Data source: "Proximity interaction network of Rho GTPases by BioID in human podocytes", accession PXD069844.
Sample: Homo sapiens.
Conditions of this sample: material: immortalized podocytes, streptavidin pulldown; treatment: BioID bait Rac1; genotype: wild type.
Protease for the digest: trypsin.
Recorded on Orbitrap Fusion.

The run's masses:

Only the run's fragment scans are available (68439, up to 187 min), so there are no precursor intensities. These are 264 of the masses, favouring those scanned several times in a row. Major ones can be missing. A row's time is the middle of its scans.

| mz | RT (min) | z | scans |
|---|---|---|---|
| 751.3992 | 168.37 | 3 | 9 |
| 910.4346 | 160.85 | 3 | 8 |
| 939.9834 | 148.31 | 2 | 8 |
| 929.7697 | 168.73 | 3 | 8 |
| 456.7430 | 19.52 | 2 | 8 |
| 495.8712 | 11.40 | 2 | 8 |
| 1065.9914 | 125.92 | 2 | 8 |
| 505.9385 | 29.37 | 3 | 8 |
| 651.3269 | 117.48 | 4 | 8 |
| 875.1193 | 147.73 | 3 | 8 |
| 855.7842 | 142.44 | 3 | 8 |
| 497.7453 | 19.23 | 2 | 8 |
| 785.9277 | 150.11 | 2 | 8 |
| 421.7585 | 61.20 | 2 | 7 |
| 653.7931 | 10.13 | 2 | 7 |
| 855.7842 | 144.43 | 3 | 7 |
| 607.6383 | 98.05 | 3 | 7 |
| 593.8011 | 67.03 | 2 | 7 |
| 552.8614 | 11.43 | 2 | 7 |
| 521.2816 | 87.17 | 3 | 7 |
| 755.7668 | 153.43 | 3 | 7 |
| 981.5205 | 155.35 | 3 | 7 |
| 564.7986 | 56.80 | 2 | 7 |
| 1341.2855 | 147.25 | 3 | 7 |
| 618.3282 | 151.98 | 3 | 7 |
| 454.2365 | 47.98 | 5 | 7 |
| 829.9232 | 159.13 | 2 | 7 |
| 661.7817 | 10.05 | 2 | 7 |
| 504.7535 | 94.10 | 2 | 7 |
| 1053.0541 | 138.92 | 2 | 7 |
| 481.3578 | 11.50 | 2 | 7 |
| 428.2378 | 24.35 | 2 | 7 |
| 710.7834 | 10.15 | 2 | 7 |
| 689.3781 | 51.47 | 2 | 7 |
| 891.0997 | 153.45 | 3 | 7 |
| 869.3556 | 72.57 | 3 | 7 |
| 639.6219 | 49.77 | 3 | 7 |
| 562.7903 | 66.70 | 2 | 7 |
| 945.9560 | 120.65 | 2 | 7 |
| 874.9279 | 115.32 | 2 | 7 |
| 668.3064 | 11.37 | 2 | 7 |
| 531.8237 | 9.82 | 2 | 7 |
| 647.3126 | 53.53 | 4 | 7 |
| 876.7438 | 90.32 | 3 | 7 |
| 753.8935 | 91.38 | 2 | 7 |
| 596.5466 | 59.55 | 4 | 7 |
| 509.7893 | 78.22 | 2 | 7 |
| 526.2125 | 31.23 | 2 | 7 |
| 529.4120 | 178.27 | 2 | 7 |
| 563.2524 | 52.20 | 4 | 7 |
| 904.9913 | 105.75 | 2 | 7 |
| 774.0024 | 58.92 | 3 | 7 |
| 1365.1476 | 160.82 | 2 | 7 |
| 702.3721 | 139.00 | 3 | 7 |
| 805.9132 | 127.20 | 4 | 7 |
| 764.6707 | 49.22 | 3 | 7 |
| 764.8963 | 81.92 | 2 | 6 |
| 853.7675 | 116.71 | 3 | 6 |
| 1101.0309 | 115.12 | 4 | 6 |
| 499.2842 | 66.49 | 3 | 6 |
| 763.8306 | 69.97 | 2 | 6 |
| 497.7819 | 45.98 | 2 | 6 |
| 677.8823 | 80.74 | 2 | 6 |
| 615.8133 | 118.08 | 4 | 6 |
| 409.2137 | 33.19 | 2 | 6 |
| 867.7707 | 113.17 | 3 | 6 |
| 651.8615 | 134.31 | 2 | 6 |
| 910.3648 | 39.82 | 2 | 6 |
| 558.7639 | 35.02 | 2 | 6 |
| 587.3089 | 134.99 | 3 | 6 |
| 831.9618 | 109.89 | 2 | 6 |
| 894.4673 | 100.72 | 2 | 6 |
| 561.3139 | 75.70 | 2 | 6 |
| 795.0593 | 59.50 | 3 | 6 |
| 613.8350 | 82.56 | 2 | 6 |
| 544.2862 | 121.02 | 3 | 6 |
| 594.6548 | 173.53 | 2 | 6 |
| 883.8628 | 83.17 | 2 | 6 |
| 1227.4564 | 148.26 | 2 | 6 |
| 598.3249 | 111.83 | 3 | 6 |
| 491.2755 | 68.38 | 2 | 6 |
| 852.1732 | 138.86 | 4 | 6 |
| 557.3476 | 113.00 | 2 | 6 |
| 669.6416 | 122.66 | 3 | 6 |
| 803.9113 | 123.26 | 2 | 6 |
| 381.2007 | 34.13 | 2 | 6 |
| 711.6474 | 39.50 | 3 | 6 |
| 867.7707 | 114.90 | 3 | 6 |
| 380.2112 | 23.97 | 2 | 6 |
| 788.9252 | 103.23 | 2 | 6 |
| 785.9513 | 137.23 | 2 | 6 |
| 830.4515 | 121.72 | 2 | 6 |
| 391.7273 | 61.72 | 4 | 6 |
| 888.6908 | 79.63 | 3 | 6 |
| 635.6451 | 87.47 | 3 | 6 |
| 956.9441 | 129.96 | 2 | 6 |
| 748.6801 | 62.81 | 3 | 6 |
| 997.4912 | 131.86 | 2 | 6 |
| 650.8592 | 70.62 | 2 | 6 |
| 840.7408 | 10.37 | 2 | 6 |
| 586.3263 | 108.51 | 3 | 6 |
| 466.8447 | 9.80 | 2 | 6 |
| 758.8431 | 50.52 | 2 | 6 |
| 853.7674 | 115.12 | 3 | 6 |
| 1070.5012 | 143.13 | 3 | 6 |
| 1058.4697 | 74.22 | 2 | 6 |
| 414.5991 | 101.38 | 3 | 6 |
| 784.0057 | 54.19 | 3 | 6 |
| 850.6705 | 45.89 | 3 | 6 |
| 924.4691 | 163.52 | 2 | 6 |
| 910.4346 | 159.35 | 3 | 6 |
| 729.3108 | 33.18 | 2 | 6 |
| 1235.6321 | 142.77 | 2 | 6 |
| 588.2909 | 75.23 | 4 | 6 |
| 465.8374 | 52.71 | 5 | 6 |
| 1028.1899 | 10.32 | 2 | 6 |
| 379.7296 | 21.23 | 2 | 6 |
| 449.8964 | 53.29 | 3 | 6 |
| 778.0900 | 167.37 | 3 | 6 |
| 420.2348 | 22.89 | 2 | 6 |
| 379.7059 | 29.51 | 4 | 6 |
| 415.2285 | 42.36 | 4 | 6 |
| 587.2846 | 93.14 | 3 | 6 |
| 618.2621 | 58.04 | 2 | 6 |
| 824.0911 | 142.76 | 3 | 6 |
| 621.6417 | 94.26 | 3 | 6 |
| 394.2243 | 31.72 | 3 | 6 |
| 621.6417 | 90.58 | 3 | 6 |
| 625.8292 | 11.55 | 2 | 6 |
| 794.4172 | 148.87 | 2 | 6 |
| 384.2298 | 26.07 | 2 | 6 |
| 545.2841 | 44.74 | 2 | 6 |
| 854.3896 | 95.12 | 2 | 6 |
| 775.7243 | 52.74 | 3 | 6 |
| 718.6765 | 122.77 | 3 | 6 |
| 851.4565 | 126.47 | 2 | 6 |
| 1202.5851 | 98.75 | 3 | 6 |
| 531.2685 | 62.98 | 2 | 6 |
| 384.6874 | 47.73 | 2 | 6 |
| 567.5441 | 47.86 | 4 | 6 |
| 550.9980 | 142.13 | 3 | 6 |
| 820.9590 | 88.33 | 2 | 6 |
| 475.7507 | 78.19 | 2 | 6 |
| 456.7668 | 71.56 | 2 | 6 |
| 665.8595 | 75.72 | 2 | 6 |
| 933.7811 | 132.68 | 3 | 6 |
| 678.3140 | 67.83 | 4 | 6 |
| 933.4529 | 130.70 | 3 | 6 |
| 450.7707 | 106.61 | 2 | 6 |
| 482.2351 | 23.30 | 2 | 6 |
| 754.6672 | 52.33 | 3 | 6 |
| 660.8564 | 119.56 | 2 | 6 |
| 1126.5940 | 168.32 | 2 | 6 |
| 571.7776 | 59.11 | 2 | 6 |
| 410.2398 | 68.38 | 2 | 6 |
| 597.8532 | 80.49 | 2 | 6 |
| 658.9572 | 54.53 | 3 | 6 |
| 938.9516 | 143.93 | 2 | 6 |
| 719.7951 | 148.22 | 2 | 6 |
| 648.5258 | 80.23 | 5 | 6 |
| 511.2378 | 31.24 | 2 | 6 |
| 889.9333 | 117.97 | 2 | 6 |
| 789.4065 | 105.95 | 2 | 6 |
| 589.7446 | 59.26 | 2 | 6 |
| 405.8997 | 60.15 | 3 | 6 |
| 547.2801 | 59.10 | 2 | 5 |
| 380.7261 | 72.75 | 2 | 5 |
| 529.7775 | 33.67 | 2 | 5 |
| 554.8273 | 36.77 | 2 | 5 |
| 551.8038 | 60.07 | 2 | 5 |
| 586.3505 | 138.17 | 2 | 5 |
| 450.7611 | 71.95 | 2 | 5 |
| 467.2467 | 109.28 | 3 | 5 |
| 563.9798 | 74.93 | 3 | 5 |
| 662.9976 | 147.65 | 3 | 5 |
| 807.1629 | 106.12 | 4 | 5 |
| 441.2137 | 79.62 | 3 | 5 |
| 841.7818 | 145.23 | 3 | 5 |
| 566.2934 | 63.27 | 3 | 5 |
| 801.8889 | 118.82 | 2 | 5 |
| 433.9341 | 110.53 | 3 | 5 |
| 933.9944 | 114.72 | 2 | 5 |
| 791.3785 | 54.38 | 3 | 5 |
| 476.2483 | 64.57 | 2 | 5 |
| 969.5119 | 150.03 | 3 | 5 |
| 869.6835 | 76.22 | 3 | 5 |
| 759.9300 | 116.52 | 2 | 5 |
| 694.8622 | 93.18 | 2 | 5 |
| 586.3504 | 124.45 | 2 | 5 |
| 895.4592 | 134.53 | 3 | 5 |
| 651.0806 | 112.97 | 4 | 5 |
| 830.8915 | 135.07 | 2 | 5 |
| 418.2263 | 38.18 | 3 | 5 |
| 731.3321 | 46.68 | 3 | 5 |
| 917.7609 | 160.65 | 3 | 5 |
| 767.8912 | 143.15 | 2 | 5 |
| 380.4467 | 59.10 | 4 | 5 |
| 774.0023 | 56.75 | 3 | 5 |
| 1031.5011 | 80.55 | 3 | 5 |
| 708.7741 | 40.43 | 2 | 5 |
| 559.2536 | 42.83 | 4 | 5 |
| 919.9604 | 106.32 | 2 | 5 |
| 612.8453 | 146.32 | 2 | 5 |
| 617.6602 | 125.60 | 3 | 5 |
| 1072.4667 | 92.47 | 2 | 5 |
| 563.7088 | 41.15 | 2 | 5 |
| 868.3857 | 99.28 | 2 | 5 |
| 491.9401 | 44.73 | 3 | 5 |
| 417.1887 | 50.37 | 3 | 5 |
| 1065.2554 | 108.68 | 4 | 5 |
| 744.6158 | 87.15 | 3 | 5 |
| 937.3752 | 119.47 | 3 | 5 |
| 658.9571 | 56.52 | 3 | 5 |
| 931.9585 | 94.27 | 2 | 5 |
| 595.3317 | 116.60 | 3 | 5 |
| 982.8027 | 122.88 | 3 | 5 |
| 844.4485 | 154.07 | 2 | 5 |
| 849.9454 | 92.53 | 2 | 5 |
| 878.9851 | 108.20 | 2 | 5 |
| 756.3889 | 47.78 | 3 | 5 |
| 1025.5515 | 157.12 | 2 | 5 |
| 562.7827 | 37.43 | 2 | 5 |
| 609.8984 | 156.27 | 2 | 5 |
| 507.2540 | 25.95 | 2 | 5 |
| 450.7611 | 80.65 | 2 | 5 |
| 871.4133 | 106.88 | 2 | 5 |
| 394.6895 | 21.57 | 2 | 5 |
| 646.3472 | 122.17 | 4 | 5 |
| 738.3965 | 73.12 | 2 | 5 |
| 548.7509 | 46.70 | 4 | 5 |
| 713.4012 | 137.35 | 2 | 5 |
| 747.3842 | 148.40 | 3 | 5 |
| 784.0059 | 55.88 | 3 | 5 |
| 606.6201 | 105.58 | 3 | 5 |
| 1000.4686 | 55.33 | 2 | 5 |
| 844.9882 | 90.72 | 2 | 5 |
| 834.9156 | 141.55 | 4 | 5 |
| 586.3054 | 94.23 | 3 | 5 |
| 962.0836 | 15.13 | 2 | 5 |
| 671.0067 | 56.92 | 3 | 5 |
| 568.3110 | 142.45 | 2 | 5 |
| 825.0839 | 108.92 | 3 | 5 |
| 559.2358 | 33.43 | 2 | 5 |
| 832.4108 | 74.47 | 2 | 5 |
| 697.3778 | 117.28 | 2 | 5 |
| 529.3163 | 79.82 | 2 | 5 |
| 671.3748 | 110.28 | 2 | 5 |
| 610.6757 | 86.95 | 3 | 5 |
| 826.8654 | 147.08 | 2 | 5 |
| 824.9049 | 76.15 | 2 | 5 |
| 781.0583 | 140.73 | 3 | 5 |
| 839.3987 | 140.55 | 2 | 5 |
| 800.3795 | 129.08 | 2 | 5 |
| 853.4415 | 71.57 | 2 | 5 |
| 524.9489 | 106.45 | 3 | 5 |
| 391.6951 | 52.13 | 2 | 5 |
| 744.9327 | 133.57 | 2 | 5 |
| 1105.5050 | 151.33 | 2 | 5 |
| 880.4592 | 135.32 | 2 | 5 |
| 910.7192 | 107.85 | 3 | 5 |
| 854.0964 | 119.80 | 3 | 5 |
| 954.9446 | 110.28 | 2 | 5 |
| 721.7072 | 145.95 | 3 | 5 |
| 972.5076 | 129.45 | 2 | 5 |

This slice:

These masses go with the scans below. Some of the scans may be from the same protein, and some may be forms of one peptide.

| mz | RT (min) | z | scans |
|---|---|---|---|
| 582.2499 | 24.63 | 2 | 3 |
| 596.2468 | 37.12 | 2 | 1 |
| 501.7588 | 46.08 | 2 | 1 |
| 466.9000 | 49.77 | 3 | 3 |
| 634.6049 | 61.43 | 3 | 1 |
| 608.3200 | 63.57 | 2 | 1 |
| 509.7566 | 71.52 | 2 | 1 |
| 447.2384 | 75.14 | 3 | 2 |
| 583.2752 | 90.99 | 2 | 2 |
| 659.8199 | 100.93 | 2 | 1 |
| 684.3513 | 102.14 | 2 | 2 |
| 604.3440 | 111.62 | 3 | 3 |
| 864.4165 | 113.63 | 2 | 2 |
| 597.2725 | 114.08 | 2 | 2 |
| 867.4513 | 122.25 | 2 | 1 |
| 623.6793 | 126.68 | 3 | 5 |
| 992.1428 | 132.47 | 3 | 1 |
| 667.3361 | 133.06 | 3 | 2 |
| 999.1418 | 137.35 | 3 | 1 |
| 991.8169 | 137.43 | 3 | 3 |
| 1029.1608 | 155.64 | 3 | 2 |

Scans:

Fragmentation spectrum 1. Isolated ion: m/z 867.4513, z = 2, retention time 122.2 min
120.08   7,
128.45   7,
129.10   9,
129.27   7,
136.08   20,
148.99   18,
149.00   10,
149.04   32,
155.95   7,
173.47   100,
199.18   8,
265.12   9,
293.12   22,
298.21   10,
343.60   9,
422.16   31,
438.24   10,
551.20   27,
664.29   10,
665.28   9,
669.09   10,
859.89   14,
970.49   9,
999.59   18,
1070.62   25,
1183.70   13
Peak identities: 999.59 (y9), 1070.62 (y10 +A), 1183.70 (y11 +I), 293.12 (b2 +[+27.9949]-TY), 422.16 (b3 +E), 551.20 (b4 +E), 664.29 (b5 +I), 129.10 (y1-H2O), 265.12 (a2), 136.08 (imm(Y))
Sequence: [+27.9949]-TYEEIASLVAEQPKK (35%) or other (65%)
Source protein: Sorting nexin-9 (SNX9, Q9Y5X1), if the peptide is right

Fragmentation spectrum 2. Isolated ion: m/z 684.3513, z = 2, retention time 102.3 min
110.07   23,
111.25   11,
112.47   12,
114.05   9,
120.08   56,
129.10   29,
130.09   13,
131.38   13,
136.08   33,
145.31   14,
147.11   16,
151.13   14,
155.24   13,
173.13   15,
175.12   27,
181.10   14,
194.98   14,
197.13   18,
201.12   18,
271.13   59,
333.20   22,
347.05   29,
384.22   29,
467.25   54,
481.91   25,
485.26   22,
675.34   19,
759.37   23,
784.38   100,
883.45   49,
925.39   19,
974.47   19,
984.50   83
Peak identities: 147.11 (y1 +K), 333.20 (y2 +W), 784.38 (y6), 883.45 (y7 +V), 984.50 (y8 +T), 271.13 (b2 +[+27.9949]-EL), 384.22 (b3 +L), 485.26 (b4 +T), 129.10 (y1-H2O), 130.09 (y1-NH3), 467.25 (b4-H2O), 173.13 (int TV-CO), 201.12 (int TV), 110.07 (imm(H))
Sequence: [+27.9949]-ELLTVGQEHWK (85%) or other (15%)
Source protein: Sorting nexin-9 (SNX9, Q9Y5X1)

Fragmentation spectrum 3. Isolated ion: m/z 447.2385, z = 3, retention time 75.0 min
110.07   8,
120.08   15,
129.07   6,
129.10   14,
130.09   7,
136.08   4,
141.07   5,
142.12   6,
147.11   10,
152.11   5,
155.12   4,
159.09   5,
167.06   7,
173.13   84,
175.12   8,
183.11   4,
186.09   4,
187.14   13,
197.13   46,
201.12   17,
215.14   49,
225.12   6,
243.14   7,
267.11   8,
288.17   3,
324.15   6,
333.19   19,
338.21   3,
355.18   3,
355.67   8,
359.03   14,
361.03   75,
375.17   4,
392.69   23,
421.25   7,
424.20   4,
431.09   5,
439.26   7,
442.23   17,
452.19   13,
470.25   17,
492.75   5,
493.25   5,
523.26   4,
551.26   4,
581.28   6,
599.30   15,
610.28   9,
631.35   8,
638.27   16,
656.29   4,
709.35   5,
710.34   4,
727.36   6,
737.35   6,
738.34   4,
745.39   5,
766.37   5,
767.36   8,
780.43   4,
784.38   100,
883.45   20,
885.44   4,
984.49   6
Against scan 2, the neutral mass is about 27.99 Da lighter. Recurring here: scan 2's y1, y2, y6, y7 and y8. Shifted by that mass: scan 2's b2 to 243.14.
Peak identities: 147.11 (y1 +K), 333.19 (y2 +W), 470.25 (y3 +H), 599.30 (y4 +E), 727.36 (y5 +Q), 784.38 (y6 +G), 392.69 (y6 2+), 883.45 (y7 +V), 442.23 (y7 2+), 984.49 (y8 +T), 492.75 (y8 2+), 243.14 (b2 +EL), 129.10 (y1-H2O), 130.09 (y1-NH3), 581.28 (y4-H2O), 709.35 (y5-H2O), 355.18 (y5-H2O 2+), 355.67 (y5-NH3 2+), 766.37 (y6-H2O), 767.36 (y6-NH3), 225.12 (b2-H2O), 338.21 (b3-H2O), 439.26 (b4-H2O), 215.14 (a2), 173.13 (int TV-CO), 183.11 (int TV-H2O), 186.09 (int GQ), 201.12 (int TV), 267.11 (int EH), 324.15 (int HW), 452.19 (int GQEH), 110.07 (imm(H)), 159.09 (imm(W)), 493.25 (y8 2+ 13C)
Sequence: ELLTVGQEHWK (99%)
Source protein: Sorting nexin-9 (SNX9, Q9Y5X1)

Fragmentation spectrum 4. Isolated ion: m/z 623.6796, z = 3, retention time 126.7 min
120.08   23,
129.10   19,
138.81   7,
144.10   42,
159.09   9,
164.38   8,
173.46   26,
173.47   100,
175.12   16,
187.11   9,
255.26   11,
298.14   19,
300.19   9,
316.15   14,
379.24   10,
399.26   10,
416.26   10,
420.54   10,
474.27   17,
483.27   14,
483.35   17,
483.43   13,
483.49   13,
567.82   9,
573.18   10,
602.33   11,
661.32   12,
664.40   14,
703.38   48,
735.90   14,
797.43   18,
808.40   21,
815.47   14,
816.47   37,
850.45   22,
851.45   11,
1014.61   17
Peak identities: 175.12 (y1 +R), 474.27 (y4 +ALD), 602.33 (y5 +Q), 703.38 (y6 +T), 850.45 (y7 +F), 735.90 (y13 2+), 300.19 (b2 +LK[+58.0055]), 399.26 (b3 +V), 664.40 (b6 +PPA), 379.24 (int PPAI), 120.08 (imm(F))
Sequence: LK[+58.0055]VPPAINQFTQALDR (75%) or other (25%)
Source protein: Large ribosomal subunit protein eL8 (RPL7A, P62424), if the peptide is right

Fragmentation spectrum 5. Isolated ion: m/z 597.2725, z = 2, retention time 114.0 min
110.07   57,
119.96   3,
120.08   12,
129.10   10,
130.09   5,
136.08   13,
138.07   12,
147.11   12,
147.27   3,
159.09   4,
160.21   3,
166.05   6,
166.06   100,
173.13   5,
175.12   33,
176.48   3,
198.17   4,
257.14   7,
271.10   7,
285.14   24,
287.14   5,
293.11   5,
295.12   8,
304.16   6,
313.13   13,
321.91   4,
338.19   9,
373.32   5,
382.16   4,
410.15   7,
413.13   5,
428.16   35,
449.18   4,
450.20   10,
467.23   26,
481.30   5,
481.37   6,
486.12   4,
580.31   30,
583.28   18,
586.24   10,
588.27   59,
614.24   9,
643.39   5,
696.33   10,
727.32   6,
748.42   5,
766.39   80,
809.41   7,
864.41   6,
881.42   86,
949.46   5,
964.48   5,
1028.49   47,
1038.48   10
Peak identities: 175.12 (y1 +R), 304.16 (y2 +E), 467.23 (y3 +Y), 580.31 (y4 +L), 766.39 (y5 +W), 881.42 (y6 +D), 1028.49 (y7 +F), 166.06 (b1 +[+27.9949]-H), 313.13 (b2 +F), 428.16 (b3 +D), 614.24 (b4 +W), 727.32 (b5 +L), 287.14 (y2-NH3), 450.20 (y3-NH3), 864.41 (y6-NH3), 295.12 (b2-H2O), 410.15 (b3-H2O), 138.07 (a1), 285.14 (a2), 586.24 (a4), 588.27 (prec-H2O 2+), 293.11 (int YE), 449.18 (int FDW), 110.07 (imm(H)), 120.08 (imm(F)), 136.08 (imm(Y)), 159.09 (imm(W))
Sequence: [+27.9949]-HFDWLYER (90%)
Source protein: Sorting nexin-9 (SNX9, Q9Y5X1)

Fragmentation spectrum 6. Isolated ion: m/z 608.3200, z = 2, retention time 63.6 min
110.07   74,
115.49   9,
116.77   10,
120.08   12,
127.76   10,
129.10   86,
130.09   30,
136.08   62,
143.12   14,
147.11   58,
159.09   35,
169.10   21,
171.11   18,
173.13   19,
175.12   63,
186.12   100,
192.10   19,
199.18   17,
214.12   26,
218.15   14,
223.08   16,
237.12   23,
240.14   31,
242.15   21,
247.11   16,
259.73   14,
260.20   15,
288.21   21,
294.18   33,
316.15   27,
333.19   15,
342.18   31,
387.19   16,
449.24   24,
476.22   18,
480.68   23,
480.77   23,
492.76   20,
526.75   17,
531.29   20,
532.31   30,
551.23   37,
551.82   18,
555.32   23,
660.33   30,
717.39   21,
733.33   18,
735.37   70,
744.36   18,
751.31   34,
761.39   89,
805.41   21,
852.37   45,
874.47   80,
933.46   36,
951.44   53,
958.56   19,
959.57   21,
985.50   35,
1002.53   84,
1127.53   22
Peak identities: 175.12 (y1 +R), 288.21 (y2 +I), 531.29 (y4 +NE), 660.33 (y5 +E), 761.39 (y6 +T), 874.47 (y7 +L), 1002.53 (y8 +Q), 214.12 (b2 +NV), 342.18 (b3 +Q), 744.36 (y6-NH3), 985.50 (y8-NH3), 492.76 (y8-H2O 2+), 186.12 (a2)
Sequence: NVQLTENEIR (99%)
Source protein: Serine/threonine-protein phosphatase PP1-alpha catalytic subunit (PPP1CA, P62136)

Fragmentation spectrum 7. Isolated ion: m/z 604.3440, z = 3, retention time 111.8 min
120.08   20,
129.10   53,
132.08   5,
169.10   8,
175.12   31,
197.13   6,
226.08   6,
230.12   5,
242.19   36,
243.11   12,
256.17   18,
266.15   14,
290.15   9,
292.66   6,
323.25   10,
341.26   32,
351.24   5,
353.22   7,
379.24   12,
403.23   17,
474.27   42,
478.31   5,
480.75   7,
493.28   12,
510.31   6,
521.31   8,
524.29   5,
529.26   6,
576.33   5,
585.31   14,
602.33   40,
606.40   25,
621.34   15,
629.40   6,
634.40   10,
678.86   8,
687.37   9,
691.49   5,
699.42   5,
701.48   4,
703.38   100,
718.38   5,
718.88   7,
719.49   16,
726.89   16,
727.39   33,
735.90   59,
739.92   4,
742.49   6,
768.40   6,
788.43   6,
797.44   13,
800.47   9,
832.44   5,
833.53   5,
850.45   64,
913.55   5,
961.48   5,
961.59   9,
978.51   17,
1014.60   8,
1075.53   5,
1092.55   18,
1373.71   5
Peak identities: 175.12 (y1 +R), 290.15 (y2 +D), 403.23 (y3 +L), 474.27 (y4 +A), 602.33 (y5 +Q), 703.38 (y6 +T), 850.45 (y7 +F), 978.51 (y8 +Q), 1092.55 (y9 +N), 1373.71 (y12 +PAI), 687.37 (y12 2+), 735.90 (y13 2+ +P), 242.19 (b2 +LK), 341.26 (b3 +V), 606.40 (b6 +PPA), 719.49 (b7 +I), 833.53 (b8 +N), 961.59 (b9 +Q), 585.31 (y5-NH3), 292.66 (y5-H2O 2+), 832.44 (y7-H2O), 961.48 (y8-NH3), 480.75 (y8-H2O 2+), 1075.53 (y9-NH3), 678.86 (y12-NH3 2+), 726.89 (y13-H2O 2+), 727.39 (y13-NH3 2+), 323.25 (b3-H2O), 701.48 (b7-H2O), 351.24 (b7-H2O 2+), 691.49 (a7), 169.10 (int PA), 197.13 (int VP), 230.12 (int TQ), 243.11 (int NQ), 266.15 (int PPA), 379.24 (int PPAI), 493.28 (int PPAIN), 524.29 (int PAINQ), 621.34 (int PPAINQ), 120.08 (imm(F))
Sequence: LKVPPAINQFTQALDR (99%)
Source protein: Large ribosomal subunit protein eL8 (RPL7A, P62424)

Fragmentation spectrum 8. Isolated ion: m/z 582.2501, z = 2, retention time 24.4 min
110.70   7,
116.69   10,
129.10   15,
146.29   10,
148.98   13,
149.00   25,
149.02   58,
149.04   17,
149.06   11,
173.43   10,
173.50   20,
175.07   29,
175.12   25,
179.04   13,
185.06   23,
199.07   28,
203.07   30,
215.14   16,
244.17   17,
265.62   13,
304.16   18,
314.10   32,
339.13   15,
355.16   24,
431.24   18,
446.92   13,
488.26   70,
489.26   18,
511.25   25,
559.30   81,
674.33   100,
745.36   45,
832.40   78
Peak identities: 175.12 (y1 +R), 431.24 (y4 +GAQ), 488.26 (y5 +G), 559.30 (y6 +A), 674.33 (y7 +D), 745.36 (y8 +A), 832.40 (y9 +S), 203.07 (b2 +DS), 185.06 (b2-H2O), 314.10 (b3-H2O), 175.07 (a2)
Sequence: DSESADAGGAQR (99%)
Source protein: Sorting nexin-9 (SNX9, Q9Y5X1)

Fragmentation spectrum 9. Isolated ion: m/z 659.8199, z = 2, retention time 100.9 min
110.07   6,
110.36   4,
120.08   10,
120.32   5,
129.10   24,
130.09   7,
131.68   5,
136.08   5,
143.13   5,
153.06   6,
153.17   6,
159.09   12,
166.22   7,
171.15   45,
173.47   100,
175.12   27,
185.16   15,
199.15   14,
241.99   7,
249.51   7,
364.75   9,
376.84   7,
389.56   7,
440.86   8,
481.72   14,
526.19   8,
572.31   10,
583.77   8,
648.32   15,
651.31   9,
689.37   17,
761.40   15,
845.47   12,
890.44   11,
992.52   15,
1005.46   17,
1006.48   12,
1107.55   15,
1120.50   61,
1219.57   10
Peak identities: 175.12 (y1 +R), 648.32 (y4 +YYF), 761.40 (y5 +I), 890.44 (y6 +E), 1005.46 (y7 +D), 1120.50 (y8 +D), 1219.57 (y9 +V), 199.15 (b2 +VV), 171.15 (a2), 651.31 (prec-NH3 2+), 120.08 (imm(F)), 136.08 (imm(Y))
Sequence: VVDDEIYYFR (99%)
Source protein: Protein polybromo-1 (PBRM1, Q86U86)

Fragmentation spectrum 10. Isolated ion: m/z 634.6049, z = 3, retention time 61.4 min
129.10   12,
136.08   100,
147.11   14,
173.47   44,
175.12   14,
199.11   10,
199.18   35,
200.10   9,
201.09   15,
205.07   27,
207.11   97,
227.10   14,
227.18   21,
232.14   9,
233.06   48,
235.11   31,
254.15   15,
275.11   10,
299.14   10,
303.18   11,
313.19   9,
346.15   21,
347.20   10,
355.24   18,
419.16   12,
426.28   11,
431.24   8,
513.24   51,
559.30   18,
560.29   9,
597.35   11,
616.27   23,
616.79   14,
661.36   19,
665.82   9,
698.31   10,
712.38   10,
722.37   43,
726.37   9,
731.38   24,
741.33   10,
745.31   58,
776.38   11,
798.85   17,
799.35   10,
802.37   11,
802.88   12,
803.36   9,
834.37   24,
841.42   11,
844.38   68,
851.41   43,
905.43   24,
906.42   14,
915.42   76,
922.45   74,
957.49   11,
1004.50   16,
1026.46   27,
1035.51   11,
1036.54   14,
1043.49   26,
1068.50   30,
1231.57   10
Peak identities: 175.12 (y1 +R), 661.36 (y6), 776.38 (y7 +D), 905.43 (y8 +E), 1068.50 (y9 +Y), 1231.57 (y10 +Y), 616.27 (y10 2+), 741.33 (y12 2+ +SY), 798.85 (y13 2+ +D), 834.37 (y14 2+ +A), 235.11 (b2 +AY), 597.35 (y6-CH4SO), 712.38 (y7-CH4SO), 841.42 (y8-CH4SO), 207.11 (a2), 136.08 (imm(Y))
Sequence: AYADSYYYEDGGM[+15.9949]KPR (90%)
Source protein: Coiled-coil domain-containing protein 50 (CCDC50, Q8IVM0)

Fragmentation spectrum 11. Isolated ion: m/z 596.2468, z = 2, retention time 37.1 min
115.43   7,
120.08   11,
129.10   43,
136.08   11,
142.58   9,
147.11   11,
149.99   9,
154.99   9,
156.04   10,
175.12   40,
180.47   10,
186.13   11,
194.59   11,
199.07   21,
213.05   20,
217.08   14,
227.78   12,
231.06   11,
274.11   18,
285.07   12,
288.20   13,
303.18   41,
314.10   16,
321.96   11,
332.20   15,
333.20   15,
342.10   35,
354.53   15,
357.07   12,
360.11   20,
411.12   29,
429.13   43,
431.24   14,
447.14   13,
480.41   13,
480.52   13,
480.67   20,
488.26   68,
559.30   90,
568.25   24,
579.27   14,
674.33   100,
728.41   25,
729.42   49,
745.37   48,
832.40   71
Against scan 8, the neutral mass is about 27.99 Da heavier. Shared peaks include scan 8's y1, y4, y5, y6, y7, y8 and y9. Moved by the same mass: scan 8's b2 to 231.06.
Peak identities: 175.12 (y1 +R), 303.18 (y2 +Q), 431.24 (y4 +GA), 488.26 (y5 +G), 559.30 (y6 +A), 674.33 (y7 +D), 745.37 (y8 +A), 832.40 (y9 +S), 231.06 (b2 +[+27.9949]-DS), 360.11 (b3 +E), 447.14 (b4 +S), 213.05 (b2-H2O), 342.10 (b3-H2O), 429.13 (b4-H2O), 199.07 (int SE-H2O), 217.08 (int SE), 274.11 (int SAD)
Sequence: [+27.9949]-DSESADAGGAQR (85%) or other (15%)
Source protein: Sorting nexin-9 (SNX9, Q9Y5X1)

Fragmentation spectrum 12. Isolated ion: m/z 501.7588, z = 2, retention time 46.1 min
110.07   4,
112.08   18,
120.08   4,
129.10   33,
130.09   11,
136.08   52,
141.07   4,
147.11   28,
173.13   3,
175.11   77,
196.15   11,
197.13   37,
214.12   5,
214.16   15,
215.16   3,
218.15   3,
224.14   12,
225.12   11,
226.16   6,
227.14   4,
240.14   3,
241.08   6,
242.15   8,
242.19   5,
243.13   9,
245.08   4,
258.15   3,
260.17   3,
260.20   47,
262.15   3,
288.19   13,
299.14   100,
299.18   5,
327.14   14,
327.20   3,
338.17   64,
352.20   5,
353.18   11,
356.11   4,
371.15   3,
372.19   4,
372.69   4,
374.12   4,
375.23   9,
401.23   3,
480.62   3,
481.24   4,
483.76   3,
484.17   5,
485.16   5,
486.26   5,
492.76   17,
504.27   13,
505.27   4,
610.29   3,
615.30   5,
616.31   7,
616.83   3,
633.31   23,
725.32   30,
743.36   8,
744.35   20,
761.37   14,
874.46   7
Peak identities: 147.11 (y1 +K), 260.20 (y2 +L), 375.23 (y3 +D), 504.27 (y4 +E), 633.31 (y5 +E), 761.37 (y6 +Q), 874.46 (y7 +L), 242.15 (b2 +QL), 129.10 (y1-H2O), 130.09 (y1-NH3), 242.19 (y2-H2O), 486.26 (y4-H2O), 615.30 (y5-H2O), 743.36 (y6-H2O), 744.35 (y6-NH3), 372.19 (y6-H2O 2+), 224.14 (b2-H2O), 225.12 (b2-NH3), 352.20 (b3-H2O), 353.18 (b3-NH3), 481.24 (b4-H2O), 610.29 (b5-H2O), 725.32 (b6-H2O), 214.16 (a2), 492.76 (prec-H2O 2+), 356.11 (int EED-H2O), 374.12 (int EED)
Sequence: QLQEEDLK (99%)
Source protein: Coiled-coil domain-containing protein 50 (CCDC50, Q8IVM0) (or a close relative)

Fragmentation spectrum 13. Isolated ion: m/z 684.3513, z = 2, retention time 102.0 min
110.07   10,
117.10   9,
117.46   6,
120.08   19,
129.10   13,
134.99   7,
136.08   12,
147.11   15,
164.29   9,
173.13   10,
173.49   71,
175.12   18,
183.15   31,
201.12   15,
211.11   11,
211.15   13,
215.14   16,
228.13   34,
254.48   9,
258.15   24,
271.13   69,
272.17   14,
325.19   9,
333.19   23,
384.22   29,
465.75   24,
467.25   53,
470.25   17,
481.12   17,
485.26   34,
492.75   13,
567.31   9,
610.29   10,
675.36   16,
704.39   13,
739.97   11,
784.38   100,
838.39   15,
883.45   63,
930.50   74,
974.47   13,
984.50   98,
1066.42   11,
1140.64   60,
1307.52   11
Same precursor as scan 2 and at about the same time. The peaks in common include scan 2's b2, b3, b4, y1, y2, y6, y7 and y8.
Peak identities: 147.11 (y1 +K), 333.19 (y2 +W), 470.25 (y3 +H), 784.38 (y6 +GQE), 883.45 (y7 +V), 984.50 (y8 +T), 492.75 (y8 2+), 271.13 (b2 +[+27.9949]-EL), 384.22 (b3 +L), 485.26 (b4 +T), 129.10 (y1-H2O), 467.25 (b4-H2O), 675.36 (prec-H2O 2+), 173.13 (int TV-CO), 201.12 (int TV), 215.14 (int LT), 258.15 (int TVG), 110.07 (imm(H))
Sequence: [+27.9949]-ELLTVGQEHWK (85%) or other (15%)
Source protein: Sorting nexin-9 (SNX9, Q9Y5X1)

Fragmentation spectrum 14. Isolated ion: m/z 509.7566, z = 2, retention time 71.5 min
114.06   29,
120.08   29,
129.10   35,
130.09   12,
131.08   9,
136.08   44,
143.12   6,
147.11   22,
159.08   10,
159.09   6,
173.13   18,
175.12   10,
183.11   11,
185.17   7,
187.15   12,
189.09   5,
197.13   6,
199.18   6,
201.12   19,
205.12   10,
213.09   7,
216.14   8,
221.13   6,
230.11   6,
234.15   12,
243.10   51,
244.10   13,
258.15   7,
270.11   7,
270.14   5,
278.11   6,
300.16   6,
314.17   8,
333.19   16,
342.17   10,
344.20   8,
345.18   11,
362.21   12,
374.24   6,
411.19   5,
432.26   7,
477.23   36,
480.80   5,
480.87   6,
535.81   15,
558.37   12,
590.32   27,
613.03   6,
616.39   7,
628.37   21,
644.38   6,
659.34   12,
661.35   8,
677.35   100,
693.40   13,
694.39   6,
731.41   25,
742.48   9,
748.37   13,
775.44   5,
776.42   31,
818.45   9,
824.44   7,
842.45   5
Peak identities: 147.11 (y1 +K), 234.15 (y2 +S), 362.21 (y3 +Q), 477.23 (y4 +D), 590.32 (y5 +I), 677.35 (y6 +S), 776.42 (y7 +V), 114.06 (b1 +[+42.0106]-A), 243.10 (b2 +E), 342.17 (b3 +V), 129.10 (y1-H2O), 130.09 (y1-NH3), 216.14 (y2-H2O), 344.20 (y3-H2O), 345.18 (y3-NH3), 230.11 (y4-H2O 2+), 659.34 (y6-H2O), 411.19 (b4-H2O), 314.17 (a3), 173.13 (int SI-CO), 183.11 (int SI-H2O), 201.12 (int SI), 244.10 (int DQ)
Sequence: [+42.0106]-AEVSIDQSK (99%)
Source protein: Coiled-coil domain-containing protein 50 (CCDC50, Q8IVM0)

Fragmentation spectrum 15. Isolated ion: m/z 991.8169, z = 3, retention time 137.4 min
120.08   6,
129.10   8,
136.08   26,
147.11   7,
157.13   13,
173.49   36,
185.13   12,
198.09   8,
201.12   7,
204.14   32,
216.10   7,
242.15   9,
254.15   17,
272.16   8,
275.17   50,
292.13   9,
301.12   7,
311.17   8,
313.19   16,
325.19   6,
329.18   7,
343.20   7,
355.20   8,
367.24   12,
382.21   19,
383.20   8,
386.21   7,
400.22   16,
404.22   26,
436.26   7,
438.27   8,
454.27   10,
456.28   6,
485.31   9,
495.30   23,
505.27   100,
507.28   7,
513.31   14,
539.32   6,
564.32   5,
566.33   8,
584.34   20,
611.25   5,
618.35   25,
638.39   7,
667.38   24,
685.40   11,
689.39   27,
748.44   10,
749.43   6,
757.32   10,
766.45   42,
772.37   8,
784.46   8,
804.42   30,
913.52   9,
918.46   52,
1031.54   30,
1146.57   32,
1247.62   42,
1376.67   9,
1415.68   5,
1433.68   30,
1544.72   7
Peak identities: 147.11 (y1 +K), 204.14 (y2 +G), 275.17 (y3 +A), 404.22 (y4 +E), 505.27 (y5 +T), 618.35 (y6 +I), 689.39 (y7 +A), 804.42 (y8 +D), 918.46 (y9 +N), 1031.54 (y10 +L), 1146.57 (y11 +D), 1247.62 (y12 +T), 1376.67 (y13 +E), 1433.68 (y14 +G), 185.13 (b2 +AL), 313.19 (b3 +Q), 400.22 (b4 +S), 513.31 (b5 +L), 584.34 (b6 +A), 685.40 (b7 +T), 784.46 (b8 +V), 129.10 (y1-H2O), 386.21 (y4-H2O), 1415.68 (y14-H2O), 1544.72 (y15-NH3), 772.37 (y15-H2O 2+), 382.21 (b4-H2O), 383.20 (b4-NH3), 495.30 (b5-H2O), 566.33 (b6-H2O), 667.38 (b7-H2O), 766.45 (b8-H2O), 913.52 (b9-H2O), 157.13 (a2), 485.31 (a5), 198.09 (int QS-H2O), 201.12 (int SL), 216.10 (int QS), 242.15 (int LQ), 254.15 (int SLA-H2O), 272.16 (int SLA), 292.13 (int YQ), 301.12 (int NDA), 311.17 (int LQS-H2O), 329.18 (int LQS), 120.08 (imm(F)), 136.08 (imm(Y))
Sequence: ALQSLATVFSSSGYQGETDLNDAITEAGK (99%)
Source protein: Sorting nexin-9 (SNX9, Q9Y5X1)

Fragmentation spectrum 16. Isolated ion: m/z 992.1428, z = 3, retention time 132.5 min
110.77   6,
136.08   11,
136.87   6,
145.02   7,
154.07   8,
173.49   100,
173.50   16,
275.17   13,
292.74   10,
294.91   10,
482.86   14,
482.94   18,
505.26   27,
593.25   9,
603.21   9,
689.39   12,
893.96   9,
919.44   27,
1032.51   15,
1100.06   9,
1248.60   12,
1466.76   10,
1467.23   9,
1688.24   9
Compared with scan 15, this peptide measures about 0.98 Da heavier. Shared peaks include scan 15's y3, y5 and y7. Moved by the same mass: scan 15's y9 to 919.44, y10 to 1032.51, y12 to 1248.60.
Peak identities: 275.17 (y3 +AGK), 505.26 (y5 +TE), 689.39 (y7 +AI), 919.44 (y9 +N[+0.9840]D), 1032.51 (y10 +L), 1248.60 (y12 +TD), 136.08 (imm(Y))
Sequence: ALQSLATVFSSSGYQGETDLN[+0.9840]DAITEAGK (55%) or other (45%)
Source protein: Sorting nexin-9 (SNX9, Q9Y5X1), if the peptide is right

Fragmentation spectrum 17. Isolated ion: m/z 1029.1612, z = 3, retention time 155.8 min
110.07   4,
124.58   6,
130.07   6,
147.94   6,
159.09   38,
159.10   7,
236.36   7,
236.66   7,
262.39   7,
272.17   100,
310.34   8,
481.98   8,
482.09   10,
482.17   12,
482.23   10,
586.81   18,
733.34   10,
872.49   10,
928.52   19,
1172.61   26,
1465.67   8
Peak identities: 272.17 (y2 +PR), 1465.67 (y13), 733.34 (y13 2+), 928.52 (b9), 1172.61 (b11 +PM[+15.9949]), 159.09 (imm(W))
Sequence: IPIIVGDYGPM[+15.9949]WVYPTSTFDC[+58.0055]VVADPR (60%) or other (40%)
Source protein: Sorting nexin-9 (SNX9, Q9Y5X1), if the peptide is right

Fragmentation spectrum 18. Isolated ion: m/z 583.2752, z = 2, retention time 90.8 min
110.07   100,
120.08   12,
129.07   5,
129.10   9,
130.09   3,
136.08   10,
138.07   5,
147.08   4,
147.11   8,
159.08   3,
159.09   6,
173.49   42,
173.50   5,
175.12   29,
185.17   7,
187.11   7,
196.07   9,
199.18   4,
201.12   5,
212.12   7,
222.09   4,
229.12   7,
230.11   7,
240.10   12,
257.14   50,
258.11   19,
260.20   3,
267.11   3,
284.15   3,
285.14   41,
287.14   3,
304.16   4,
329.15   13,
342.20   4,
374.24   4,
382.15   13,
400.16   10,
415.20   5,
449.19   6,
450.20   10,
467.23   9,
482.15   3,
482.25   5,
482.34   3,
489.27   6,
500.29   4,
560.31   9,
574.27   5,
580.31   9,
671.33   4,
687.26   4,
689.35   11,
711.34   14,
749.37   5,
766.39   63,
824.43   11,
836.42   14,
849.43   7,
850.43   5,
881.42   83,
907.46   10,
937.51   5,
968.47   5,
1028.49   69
Against scan 5, the neutral mass is about 27.99 Da lighter. The peaks in common include that scan's y1, y2, y3, y4, y5, y6 and y7. Moved by the same mass: that scan's b2 to 285.14, b3 to 400.16.
Peak identities: 175.12 (y1 +R), 304.16 (y2 +E), 467.23 (y3 +Y), 580.31 (y4 +L), 766.39 (y5 +W), 881.42 (y6 +D), 1028.49 (y7 +F), 285.14 (b2 +HF), 400.16 (b3 +D), 287.14 (y2-NH3), 450.20 (y3-NH3), 749.37 (y5-NH3), 382.15 (b3-H2O), 257.14 (a2), 574.27 (prec-H2O 2+), 415.20 (int DWL), 449.19 (int FDW), 110.07 (imm(H)), 120.08 (imm(F)), 136.08 (imm(Y)), 159.09 (imm(W))
Sequence: HFDWLYER (99%)
Source protein: Sorting nexin-9 (SNX9, Q9Y5X1)

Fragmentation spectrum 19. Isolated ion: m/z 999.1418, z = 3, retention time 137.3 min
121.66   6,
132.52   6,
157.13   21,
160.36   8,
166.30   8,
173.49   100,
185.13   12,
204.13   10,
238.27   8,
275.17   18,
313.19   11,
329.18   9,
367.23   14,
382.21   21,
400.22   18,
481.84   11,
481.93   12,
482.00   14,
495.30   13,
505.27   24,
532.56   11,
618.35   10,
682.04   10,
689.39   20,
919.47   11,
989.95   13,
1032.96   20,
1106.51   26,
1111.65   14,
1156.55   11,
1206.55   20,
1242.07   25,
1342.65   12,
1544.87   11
Peak identities: 204.13 (y2 +GK), 275.17 (y3 +A), 505.27 (y5 +TE), 618.35 (y6 +I), 689.39 (y7 +A), 1032.96 (y20 2+), 1106.51 (y21 2+ +F), 1206.55 (y23 2+ +TV), 1242.07 (y24 2+ +A), 185.13 (b2 +AL), 313.19 (b3 +Q), 400.22 (b4 +S), 382.21 (b4-H2O), 495.30 (b5-H2O), 157.13 (a2)
Sequence: ALQSLATVFSSSGYQGETDLNDAITEAGK + a sodium ion in place of a proton (+21.982 Da) (site open) (40%) or other (60%)
Source protein: Sorting nexin-9 (SNX9, Q9Y5X1), if the peptide is right

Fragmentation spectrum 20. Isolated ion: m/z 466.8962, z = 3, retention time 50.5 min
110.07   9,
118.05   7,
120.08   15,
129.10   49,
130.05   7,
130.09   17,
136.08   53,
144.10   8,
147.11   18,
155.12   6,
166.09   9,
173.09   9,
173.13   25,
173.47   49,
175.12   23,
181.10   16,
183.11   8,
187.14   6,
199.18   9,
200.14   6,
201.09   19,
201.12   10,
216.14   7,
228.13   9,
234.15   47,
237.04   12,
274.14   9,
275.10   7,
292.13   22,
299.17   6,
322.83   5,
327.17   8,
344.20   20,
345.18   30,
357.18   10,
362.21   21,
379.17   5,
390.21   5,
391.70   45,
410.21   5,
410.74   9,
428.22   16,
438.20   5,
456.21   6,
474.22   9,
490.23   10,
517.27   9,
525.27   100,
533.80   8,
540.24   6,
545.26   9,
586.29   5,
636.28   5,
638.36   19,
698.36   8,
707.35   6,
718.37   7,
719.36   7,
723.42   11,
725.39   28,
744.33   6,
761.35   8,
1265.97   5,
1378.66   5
Peak identities: 147.11 (y1 +K), 234.15 (y2 +S), 362.21 (y3 +Q), 525.27 (y4 +Y), 638.36 (y5 +L), 725.39 (y6 +S), 274.14 (b2 +SK[+58.0055]), 345.18 (b3 +A), 173.09 (b3 2+), 474.22 (b4 +E), 545.26 (b5 +A), 129.10 (y1-H2O), 130.09 (y1-NH3), 216.14 (y2-H2O), 344.20 (y3-H2O), 327.17 (b3-H2O), 456.21 (b4-H2O), 173.13 (int SL-CO), 183.11 (int SL-H2O), 201.09 (int AE), 201.12 (int SL), 292.13 (int YQ), 136.08 (imm(Y))
Sequence: SK[+58.0055]AEAESLYQSK (75%) or other (25%)
Source protein: Keratin, type II cytoskeletal 1 (KRT1, P04264) (or a close relative), a common contaminant, if the peptide is right

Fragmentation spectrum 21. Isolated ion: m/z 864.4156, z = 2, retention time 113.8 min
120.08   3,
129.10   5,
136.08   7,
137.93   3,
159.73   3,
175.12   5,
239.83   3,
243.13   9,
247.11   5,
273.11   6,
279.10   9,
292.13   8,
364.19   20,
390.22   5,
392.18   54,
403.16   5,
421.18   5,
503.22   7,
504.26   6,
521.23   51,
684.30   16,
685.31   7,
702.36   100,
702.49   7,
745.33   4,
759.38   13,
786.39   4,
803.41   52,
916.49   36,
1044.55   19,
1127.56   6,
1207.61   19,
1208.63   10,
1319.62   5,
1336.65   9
Peak identities: 175.12 (y1 +R), 390.22 (y3 +TN), 504.26 (y4 +N), 702.36 (y6 +PT), 803.41 (y7 +T), 916.49 (y8 +L), 1044.55 (y9 +Q), 1207.61 (y10 +Y), 1336.65 (y11 +E), 279.10 (b2 +[+27.9949]-SY), 392.18 (b3 +I), 521.23 (b4 +E), 684.30 (b5 +Y), 786.39 (y7-NH3), 1319.62 (y11-NH3), 503.22 (b4-H2O), 364.19 (a3), 243.13 (int IE), 292.13 (int YQ), 403.16 (int EYQ-H2O), 421.18 (int EYQ), 136.08 (imm(Y))
Sequence: [+27.9949]-SYIEYQLTPTNTNR (85%) or other (15%)
Source protein: Sorting nexin-9 (SNX9, Q9Y5X1)

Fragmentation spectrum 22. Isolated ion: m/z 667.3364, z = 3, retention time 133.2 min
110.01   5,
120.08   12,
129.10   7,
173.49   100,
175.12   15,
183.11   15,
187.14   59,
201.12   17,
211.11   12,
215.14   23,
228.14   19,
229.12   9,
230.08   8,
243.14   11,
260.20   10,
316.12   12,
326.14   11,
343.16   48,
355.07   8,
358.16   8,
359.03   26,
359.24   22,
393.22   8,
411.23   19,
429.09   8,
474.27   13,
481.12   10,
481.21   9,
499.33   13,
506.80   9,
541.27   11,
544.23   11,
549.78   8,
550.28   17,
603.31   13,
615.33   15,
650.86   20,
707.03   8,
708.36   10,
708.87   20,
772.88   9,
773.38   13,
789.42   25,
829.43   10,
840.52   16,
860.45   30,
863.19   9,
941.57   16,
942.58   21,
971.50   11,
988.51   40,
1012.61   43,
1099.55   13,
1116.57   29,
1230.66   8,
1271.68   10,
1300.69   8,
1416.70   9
Peak identities: 175.12 (y1 +R), 359.24 (y3 +LA), 474.27 (y4 +D), 603.31 (y5 +E), 789.42 (y6 +K[+58.0055]), 860.45 (y7 +A), 988.51 (y8 +Q), 1116.57 (y9 +Q), 615.33 (y10 2+ +L), 1300.69 (y11 +A), 650.86 (y11 2+), 708.36 (y12 2+ +D), 772.88 (y13 2+ +E), 829.43 (y14 2+ +L), 228.14 (b2 +LN), 343.16 (b3 +D), 1099.55 (y9-NH3), 549.78 (y9-H2O 2+), 550.28 (y9-NH3 2+), 211.11 (b2-NH3), 326.14 (b3-NH3), 316.12 (int EDA), 358.16 (int DLE), 773.38 (y13 2+ 13C)
Sequence: LNDLEDALQQAK[+58.0055]EDLAR (75%) or other (25%)
Source protein: Keratin, type II cytoskeletal 1 (KRT1, P04264) (or a close relative), a common contaminant, if the peptide is right

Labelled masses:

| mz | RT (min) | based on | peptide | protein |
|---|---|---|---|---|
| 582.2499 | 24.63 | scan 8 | DSESADAGGAQR | SNX9 |
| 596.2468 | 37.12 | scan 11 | [+27.9949]-DSESADAGGAQR | SNX9 |
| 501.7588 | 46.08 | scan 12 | QLQEEDLK | CCDC50 (or a close relative) |
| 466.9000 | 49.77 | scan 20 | SK[+58.0055]AEAESLYQSK (uncertain) | KRT1 (or a close relative), a contaminant, if the peptide is right |
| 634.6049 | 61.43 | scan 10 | AYADSYYYEDGGM[+15.9949]KPR | CCDC50 |
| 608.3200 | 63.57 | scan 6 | NVQLTENEIR | PPP1CA |
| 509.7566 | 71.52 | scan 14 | [+42.0106]-AEVSIDQSK | CCDC50 |
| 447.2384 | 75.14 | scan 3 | ELLTVGQEHWK | SNX9 |
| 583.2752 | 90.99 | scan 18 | HFDWLYER | SNX9 |
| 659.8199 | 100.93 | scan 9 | VVDDEIYYFR | PBRM1 |
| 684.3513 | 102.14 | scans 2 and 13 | [+27.9949]-ELLTVGQEHWK | SNX9 |
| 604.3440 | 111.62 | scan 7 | LKVPPAINQFTQALDR | RPL7A |
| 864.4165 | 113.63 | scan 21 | [+27.9949]-SYIEYQLTPTNTNR | SNX9 |
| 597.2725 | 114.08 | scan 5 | [+27.9949]-HFDWLYER | SNX9 |
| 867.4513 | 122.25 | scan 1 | [+27.9949]-TYEEIASLVAEQPKK (only a guess) | SNX9, if the peptide is right |
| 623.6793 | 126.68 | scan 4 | LK[+58.0055]VPPAINQFTQALDR (uncertain) | RPL7A, if the peptide is right |
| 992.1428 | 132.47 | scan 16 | ALQSLATVFSSSGYQGETDLN[+0.9840]DAITEAGK (uncertain) | SNX9, if the peptide is right |
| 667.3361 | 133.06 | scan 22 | LNDLEDALQQAK[+58.0055]EDLAR (uncertain) | KRT1 (or a close relative), a contaminant, if the peptide is right |
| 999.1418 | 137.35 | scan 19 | ALQSLATVFSSSGYQGETDLNDAITEAGK and a sodium ion in place of a proton (+21.982 Da), position not fixed by the fragments (only a guess) | SNX9, if the peptide is right |
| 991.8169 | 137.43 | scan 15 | ALQSLATVFSSSGYQGETDLNDAITEAGK | SNX9 |
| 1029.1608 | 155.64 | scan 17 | IPIIVGDYGPM[+15.9949]WVYPTSTFDC[+58.0055]VVADPR (uncertain) | SNX9, if the peptide is right |

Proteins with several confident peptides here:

- Scans 2, 3, 5, 8, 11, 13, 15, 18 and 21: 5 peptides of Sorting nexin-9 (SNX9, Q9Y5X1). These scans cover residues 180-191, 268-281, 289-296, 415-425 and 441-469 of its 595 residues. Scans 1, 16, 17 and 19 may belong here too.
- Scans 10, 12 and 14: 3 peptides of Coiled-coil domain-containing protein 50 (CCDC50, Q8IVM0). These scans cover residues 2-10, 61-68 and 139-154 of its 306 residues. 1 of the peptides could also come from a close relative.